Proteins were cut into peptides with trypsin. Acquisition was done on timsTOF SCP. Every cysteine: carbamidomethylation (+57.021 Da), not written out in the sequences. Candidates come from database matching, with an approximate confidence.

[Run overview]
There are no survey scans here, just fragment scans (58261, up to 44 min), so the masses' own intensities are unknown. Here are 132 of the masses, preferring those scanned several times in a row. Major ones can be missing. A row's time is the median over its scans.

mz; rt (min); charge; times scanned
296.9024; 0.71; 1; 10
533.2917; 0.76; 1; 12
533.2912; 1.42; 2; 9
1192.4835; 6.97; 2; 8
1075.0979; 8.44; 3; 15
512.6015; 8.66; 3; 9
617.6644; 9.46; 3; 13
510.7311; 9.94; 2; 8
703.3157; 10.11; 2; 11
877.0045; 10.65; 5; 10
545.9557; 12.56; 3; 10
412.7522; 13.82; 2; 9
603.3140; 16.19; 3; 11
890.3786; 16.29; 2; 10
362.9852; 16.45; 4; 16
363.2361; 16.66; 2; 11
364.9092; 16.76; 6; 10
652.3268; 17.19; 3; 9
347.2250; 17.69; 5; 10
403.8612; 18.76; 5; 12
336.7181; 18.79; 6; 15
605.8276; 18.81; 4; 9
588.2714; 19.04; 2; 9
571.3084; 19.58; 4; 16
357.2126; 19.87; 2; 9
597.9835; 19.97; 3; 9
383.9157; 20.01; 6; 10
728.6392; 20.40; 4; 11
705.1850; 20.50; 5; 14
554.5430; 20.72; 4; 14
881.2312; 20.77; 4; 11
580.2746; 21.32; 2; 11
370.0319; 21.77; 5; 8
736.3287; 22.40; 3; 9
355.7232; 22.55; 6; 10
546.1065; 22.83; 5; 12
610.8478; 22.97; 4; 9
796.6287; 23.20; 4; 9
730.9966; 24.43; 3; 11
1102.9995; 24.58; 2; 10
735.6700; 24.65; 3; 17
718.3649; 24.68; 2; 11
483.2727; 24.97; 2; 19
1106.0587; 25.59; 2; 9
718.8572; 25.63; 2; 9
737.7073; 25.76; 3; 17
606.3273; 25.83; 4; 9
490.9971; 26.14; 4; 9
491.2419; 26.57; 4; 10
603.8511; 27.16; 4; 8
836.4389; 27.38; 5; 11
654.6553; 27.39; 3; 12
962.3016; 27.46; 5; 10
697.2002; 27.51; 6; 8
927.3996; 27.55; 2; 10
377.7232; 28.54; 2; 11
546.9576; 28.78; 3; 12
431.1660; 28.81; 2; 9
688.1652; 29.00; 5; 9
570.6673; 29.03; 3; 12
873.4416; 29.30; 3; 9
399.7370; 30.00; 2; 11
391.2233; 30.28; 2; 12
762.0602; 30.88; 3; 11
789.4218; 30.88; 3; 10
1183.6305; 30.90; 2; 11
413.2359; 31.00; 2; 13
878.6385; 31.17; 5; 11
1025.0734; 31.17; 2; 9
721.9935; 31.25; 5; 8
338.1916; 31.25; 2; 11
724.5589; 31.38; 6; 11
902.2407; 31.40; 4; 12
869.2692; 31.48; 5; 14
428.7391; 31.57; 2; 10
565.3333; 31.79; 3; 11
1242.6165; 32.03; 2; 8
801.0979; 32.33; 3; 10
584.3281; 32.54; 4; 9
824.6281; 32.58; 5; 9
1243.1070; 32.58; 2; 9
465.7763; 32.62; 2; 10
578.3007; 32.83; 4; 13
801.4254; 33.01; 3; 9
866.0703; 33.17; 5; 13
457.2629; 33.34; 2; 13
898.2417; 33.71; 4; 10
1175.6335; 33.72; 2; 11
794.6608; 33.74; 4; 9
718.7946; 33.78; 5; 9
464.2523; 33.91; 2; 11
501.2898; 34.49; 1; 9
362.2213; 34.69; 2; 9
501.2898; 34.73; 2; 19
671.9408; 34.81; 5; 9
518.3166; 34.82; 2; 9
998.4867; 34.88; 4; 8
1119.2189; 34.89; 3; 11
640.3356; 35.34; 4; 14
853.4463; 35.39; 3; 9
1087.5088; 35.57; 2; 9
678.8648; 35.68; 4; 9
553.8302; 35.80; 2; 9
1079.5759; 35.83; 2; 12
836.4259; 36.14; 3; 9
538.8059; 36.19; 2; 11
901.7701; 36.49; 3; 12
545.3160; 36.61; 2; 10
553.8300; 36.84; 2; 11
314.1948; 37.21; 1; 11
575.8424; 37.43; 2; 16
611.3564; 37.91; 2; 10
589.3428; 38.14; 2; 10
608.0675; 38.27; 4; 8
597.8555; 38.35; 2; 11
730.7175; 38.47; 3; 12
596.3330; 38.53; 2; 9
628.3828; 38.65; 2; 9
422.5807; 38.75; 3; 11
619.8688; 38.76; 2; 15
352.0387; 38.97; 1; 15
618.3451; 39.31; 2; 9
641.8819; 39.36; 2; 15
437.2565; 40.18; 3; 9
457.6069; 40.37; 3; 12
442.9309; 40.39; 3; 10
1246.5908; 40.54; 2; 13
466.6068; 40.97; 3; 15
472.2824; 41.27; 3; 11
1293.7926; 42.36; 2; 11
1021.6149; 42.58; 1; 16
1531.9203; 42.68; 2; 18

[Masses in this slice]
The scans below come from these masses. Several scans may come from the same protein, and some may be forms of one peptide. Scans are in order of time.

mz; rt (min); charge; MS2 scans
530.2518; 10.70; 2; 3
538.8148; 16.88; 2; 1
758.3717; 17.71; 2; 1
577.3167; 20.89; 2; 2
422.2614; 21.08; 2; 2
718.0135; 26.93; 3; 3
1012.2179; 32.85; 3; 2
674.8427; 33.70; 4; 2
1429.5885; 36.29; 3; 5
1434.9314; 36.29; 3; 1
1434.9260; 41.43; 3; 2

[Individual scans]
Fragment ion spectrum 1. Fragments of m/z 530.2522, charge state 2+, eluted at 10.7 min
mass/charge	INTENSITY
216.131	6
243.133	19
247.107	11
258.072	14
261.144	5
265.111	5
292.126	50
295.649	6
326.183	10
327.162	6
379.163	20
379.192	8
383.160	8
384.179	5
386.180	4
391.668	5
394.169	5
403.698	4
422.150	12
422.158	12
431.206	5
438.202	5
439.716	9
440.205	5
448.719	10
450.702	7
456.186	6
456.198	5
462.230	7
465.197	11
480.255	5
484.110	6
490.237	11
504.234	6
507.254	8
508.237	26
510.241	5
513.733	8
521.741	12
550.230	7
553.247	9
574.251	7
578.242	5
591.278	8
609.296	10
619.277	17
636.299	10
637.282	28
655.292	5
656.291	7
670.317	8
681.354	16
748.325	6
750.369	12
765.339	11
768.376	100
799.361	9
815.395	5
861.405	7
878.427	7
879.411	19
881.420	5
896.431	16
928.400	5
Ions assigned: 292.126 is b2, 439.716 is y7-H2O^2+, 440.205 is y7-NH3^2+, 448.719 is y7^2+, 462.230 is b4, 521.741 is p-NH3^2+, 574.251 is b5-NH3, 591.278 is b5, 750.369 is y6-H2O, 768.376 is y6, 878.427 is y7-H2O, 879.411 is y7-NH3, 896.431 is y7
Suggested sequence: YQAVEYMR (0.90)

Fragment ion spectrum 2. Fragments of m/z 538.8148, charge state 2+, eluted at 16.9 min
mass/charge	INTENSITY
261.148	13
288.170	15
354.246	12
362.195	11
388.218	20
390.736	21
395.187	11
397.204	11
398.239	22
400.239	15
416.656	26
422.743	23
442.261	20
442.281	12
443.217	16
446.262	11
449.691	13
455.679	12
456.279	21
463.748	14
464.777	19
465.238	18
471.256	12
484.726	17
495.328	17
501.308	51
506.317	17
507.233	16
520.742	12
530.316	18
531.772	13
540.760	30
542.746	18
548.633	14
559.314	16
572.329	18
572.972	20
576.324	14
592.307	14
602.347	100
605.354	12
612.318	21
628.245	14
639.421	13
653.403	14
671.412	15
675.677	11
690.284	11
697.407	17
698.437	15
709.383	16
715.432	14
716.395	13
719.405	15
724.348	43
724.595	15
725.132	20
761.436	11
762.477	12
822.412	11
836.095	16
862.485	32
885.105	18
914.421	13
Ions assigned: 261.148 is y2, 362.195 is y3, 388.218 is int. TGKT, 400.239 is b8-NH3^2+, 422.743 is y8-H2O^2+, 456.279 is b9-H2O^2+, 501.308 is b5, 576.324 is y5, 602.347 is b6, 715.432 is b7, 761.436 is y7, 862.485 is y8
Suggested sequence: TLTGKTITLE (0.95)

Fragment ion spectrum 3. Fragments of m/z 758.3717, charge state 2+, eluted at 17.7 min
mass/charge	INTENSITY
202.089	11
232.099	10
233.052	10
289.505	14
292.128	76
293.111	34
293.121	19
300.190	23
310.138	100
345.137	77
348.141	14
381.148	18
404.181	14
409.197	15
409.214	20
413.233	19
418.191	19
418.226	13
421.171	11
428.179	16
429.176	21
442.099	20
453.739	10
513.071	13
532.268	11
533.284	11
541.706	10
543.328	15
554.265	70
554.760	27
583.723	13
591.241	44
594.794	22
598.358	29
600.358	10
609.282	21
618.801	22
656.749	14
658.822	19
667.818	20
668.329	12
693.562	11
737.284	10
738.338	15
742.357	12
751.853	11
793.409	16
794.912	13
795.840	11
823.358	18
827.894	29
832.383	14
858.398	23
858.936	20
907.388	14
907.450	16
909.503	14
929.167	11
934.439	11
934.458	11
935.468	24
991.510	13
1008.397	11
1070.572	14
Ions assigned: 292.128 is y2-H2O, 293.111 is y2-NH3, 310.138 is y2, 345.137 is b3, 409.214 is y3, 428.179 is b4-H2O, 554.265 is b10^2+, 591.241 is b5-H2O, 594.794 is b11-H2O^2+, 609.282 is y5, 658.822 is b12-H2O^2+, 667.818 is b12^2+, 907.450 is b8
Suggested sequence: TNETYGKLEAVQY (0.35) or anything else (0.65)

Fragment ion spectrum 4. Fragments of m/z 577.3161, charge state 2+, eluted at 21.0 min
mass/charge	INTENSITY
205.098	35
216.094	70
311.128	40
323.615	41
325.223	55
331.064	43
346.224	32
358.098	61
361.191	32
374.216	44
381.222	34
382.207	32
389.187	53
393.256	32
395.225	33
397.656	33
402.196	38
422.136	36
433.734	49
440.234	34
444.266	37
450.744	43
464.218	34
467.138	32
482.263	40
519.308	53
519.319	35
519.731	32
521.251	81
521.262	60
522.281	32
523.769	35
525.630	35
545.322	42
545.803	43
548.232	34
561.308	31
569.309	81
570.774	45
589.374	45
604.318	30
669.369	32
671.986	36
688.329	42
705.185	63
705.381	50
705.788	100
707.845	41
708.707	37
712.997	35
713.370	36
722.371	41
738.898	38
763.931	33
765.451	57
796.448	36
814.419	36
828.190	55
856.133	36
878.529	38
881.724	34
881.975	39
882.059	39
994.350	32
Ions assigned: 361.191 is a3, 382.207 is b6^2+, 389.187 is b3, 519.319 is y5, 545.322 is p-CH4SO^2+, 765.451 is y7, 878.529 is y8
Suggested sequence: M(+15.99)QIFVKTLTG (0.50) or anything else (0.50)

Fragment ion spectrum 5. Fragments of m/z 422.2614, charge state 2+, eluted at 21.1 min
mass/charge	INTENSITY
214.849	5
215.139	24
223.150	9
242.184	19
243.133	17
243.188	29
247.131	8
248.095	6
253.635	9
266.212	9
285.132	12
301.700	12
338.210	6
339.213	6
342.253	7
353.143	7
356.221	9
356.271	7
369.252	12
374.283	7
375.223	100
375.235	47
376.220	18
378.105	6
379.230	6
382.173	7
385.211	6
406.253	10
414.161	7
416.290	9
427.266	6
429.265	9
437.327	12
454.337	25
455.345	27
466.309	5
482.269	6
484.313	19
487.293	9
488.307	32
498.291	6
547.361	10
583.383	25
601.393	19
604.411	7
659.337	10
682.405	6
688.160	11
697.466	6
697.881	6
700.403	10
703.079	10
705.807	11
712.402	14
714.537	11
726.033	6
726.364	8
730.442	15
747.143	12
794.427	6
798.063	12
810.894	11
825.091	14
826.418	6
Ions assigned: 215.139 is a2, 243.133 is b2, 247.131 is y2, 338.210 is b3-H2O, 356.221 is b3, 375.223 is y3, 454.337 is int. ILKV, 484.313 is int. EILK, 488.307 is y4, 583.383 is y5-H2O, 601.393 is y5, 730.442 is y6
Suggested sequence: IEILKVE (0.95)

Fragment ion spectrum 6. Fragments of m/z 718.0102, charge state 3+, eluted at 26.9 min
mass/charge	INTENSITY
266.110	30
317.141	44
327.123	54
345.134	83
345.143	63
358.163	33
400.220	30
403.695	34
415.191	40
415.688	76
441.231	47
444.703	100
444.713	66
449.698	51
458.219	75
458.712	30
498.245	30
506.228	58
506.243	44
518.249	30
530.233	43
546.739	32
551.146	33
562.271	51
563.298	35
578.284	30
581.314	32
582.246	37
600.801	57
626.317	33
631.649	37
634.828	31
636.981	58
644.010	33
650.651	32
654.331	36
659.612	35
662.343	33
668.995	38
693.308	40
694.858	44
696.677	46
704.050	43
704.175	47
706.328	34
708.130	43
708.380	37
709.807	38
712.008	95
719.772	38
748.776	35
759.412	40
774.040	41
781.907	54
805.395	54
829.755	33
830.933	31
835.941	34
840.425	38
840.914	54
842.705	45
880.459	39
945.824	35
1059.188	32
Ions assigned: 317.141 is a3, 345.143 is b3, 403.695 is y6^2+, 415.191 is b7^2+, 449.698 is b8-H2O^2+, 458.712 is b8^2+, 506.243 is b9-H2O^2+, 562.271 is y9^2+, 578.284 is y4, 636.981 is y16^3+, 662.343 is y11^2+, 693.308 is y5, 696.677 is p-CH4SO^3+, 712.008 is p-H2O^3+, 840.425 is y14^2+
Suggested sequence: (+42.01)-SNTQAERSIIGM(+15.99)IDM(+15.99)FHK (0.90)

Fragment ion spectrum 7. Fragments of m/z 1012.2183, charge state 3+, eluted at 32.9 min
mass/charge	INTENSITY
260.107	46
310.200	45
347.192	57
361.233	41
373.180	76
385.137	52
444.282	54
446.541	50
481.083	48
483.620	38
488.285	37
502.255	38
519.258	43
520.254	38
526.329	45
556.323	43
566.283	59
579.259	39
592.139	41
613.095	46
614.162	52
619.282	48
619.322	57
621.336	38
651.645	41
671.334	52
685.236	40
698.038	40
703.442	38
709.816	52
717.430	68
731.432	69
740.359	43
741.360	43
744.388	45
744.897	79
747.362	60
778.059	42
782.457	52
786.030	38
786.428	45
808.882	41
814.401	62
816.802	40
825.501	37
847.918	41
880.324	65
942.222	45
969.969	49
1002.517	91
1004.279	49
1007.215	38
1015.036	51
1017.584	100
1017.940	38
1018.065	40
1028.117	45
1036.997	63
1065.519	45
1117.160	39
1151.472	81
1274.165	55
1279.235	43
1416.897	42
Ions assigned: 260.107 is b2, 502.255 is b4-H2O, 520.254 is b4, 566.283 is y10^2+, 619.322 is b5, 671.334 is y12-H2O^2+, 731.432 is b13^2+, 1002.517 is y9
Suggested sequence: MQIFVKTLTGKTITLEVEPSDTIENVK (0.60) or anything else (0.40)

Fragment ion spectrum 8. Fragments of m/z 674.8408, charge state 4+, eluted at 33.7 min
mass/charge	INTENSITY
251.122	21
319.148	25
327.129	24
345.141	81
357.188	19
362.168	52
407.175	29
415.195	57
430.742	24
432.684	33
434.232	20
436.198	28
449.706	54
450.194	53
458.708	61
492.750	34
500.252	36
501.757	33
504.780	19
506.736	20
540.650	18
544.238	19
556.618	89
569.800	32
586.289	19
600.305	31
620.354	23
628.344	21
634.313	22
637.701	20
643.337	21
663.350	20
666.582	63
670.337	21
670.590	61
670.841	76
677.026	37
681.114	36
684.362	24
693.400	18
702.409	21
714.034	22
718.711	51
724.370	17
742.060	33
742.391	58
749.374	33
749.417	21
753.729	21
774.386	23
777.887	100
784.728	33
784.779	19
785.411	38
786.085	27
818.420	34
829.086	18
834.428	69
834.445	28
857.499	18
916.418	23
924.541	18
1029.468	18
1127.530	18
Compared with scan 6, this peptide measures about 544.33 Da heavier. Shared peaks include that scan's b3, b7^2+ and b8^2+. Shifted by that mass, divided by the ion's charge: that scan's y9^2+ to 834.428 (y13^2+ here), y16^3+ to 818.420 (y20^3+ here).
Ions assigned: 327.129 is b3-H2O, 345.141 is b3, 357.188 is int. AER, 415.195 is b7^2+, 430.742 is y6^2+, 449.706 is b8-H2O^2+, 450.194 is b8-NH3^2+, 458.708 is b8^2+, 506.736 is b9-NH3^2+, 544.238 is b5, 556.618 is y13^3+, 569.800 is y8^2+, 600.305 is b11^2+, 670.337 is p-H2O^4+, 670.590 is p-NH3^4+, 670.841 is p-NH3^4+ 13C, 742.060 is y18^3+, 742.391 is y18^3+ 13C, 749.374 is y11^2+, 777.887 is y12^2+, 784.728 is y19^3+, 818.420 is y20^3+, 834.428 is y13^2+, 916.418 is b8
Suggested sequence: (+42.01)-SNTQAERSIIGMIDMFHKYTRR (0.99)

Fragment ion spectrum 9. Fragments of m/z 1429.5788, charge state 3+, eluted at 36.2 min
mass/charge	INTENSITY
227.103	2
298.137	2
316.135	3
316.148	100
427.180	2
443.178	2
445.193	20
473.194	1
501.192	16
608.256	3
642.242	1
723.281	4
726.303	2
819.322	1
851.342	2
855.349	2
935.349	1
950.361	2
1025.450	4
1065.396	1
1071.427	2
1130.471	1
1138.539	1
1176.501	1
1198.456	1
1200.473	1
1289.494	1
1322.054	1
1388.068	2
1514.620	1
Ions assigned: 227.103 is int. EP, 298.137 is y3-H2O, 316.135 is int. MPS, 316.148 is y3, 427.180 is y4-H2O, 443.178 is int. PSEE, 445.193 is y4, 501.192 is b5, 608.256 is y5, 723.281 is y6, 726.303 is b7, 851.342 is y7, 855.349 is b8, 1025.450 is b10, 1071.427 is y9, 1138.539 is b11, 1200.473 is y10
Suggested sequence: NEEGAPQEGILEDMPVDPDNEAYEMPSEEGYQDYEPEA (0.90)

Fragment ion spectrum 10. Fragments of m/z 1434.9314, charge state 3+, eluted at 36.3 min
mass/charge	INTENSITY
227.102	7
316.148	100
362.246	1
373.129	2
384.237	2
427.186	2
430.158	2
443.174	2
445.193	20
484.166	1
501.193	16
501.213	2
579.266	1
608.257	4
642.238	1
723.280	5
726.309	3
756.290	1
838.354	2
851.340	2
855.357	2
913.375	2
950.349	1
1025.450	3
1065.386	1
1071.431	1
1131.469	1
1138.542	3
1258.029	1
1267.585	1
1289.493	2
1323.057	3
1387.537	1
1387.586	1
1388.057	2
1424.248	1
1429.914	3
Relative to scan 9, the neutral mass is about 16.06 Da heavier. Recurring here: that scan's b10, b11, y3, y4, y5, y6, y7 and y9.
Ions assigned: 227.102 is int. EP, 316.148 is y3, 373.129 is b3, 427.186 is y4-H2O, 430.158 is b4, 445.193 is y4, 484.166 is b5-NH3, 501.193 is b5, 608.257 is y5, 723.280 is y6, 726.309 is b7, 851.340 is y7, 855.357 is b8, 1025.450 is b10, 1071.431 is y9, 1138.542 is b11, 1267.585 is b12
Suggested sequence: NEEGAPQEGILEDM(+15.99)PVDPDNEAYEMPSEEGYQDYEPEA (0.55) or NEEGAPQEGILEDMPVDPDNEAYEM(+15.99)PSEEGYQDYEPEA (0.30)
The peaks do not settle the modification site.

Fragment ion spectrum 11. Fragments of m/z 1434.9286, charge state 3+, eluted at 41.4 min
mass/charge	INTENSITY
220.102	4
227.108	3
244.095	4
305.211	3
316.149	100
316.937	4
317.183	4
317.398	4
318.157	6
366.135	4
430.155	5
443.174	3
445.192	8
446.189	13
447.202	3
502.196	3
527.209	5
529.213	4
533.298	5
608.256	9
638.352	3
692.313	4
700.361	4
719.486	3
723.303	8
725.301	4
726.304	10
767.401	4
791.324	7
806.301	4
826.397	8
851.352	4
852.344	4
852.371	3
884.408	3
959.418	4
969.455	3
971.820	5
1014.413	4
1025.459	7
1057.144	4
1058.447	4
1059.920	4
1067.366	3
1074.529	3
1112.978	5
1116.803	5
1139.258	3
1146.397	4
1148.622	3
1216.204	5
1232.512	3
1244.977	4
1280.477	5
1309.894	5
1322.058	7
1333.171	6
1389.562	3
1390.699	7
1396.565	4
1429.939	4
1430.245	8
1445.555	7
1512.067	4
Ions assigned: 244.095 is b2, 316.149 is y3, 430.155 is b4, 443.174 is int. PSEE, 445.192 is y4, 527.209 is int. PDNEA, 608.256 is y5, 638.352 is int. PQEGIL, 726.304 is b7, 851.352 is y7, 1014.413 is y8, 1025.459 is b10
Suggested sequence: NEEGAPQEGILEDMPVDPDNEAYEM(+15.99)PSEEGYQDYEPEA (0.45) or NEEGAPQEGILEDM(+15.99)PVDPDNEAYEMPSEEGYQDYEPEA (0.15) or anything else (0.40)
The peaks do not settle the modification site.

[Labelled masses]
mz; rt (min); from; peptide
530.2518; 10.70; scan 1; YQAVEYMR
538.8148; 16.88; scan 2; TLTGKTITLE
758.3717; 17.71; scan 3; TNETYGKLEAVQY (only a guess)
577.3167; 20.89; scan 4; M(+15.99)QIFVKTLTG (only a guess)
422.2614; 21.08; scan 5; IEILKVE
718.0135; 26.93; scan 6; (+42.01)-SNTQAERSIIGM(+15.99)IDM(+15.99)FHK
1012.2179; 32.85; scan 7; MQIFVKTLTGKTITLEVEPSDTIENVK (uncertain)
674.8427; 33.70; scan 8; (+42.01)-SNTQAERSIIGMIDMFHKYTRR
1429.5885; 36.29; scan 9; NEEGAPQEGILEDMPVDPDNEAYEMPSEEGYQDYEPEA
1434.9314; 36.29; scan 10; NEEGAPQEGILEDM(+15.99)PVDPDNEAYEMPSEEGYQDYEPEA (site uncertain)
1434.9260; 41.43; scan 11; NEEGAPQEGILEDMPVDPDNEAYEM(+15.99)PSEEGYQDYEPEA (only a guess)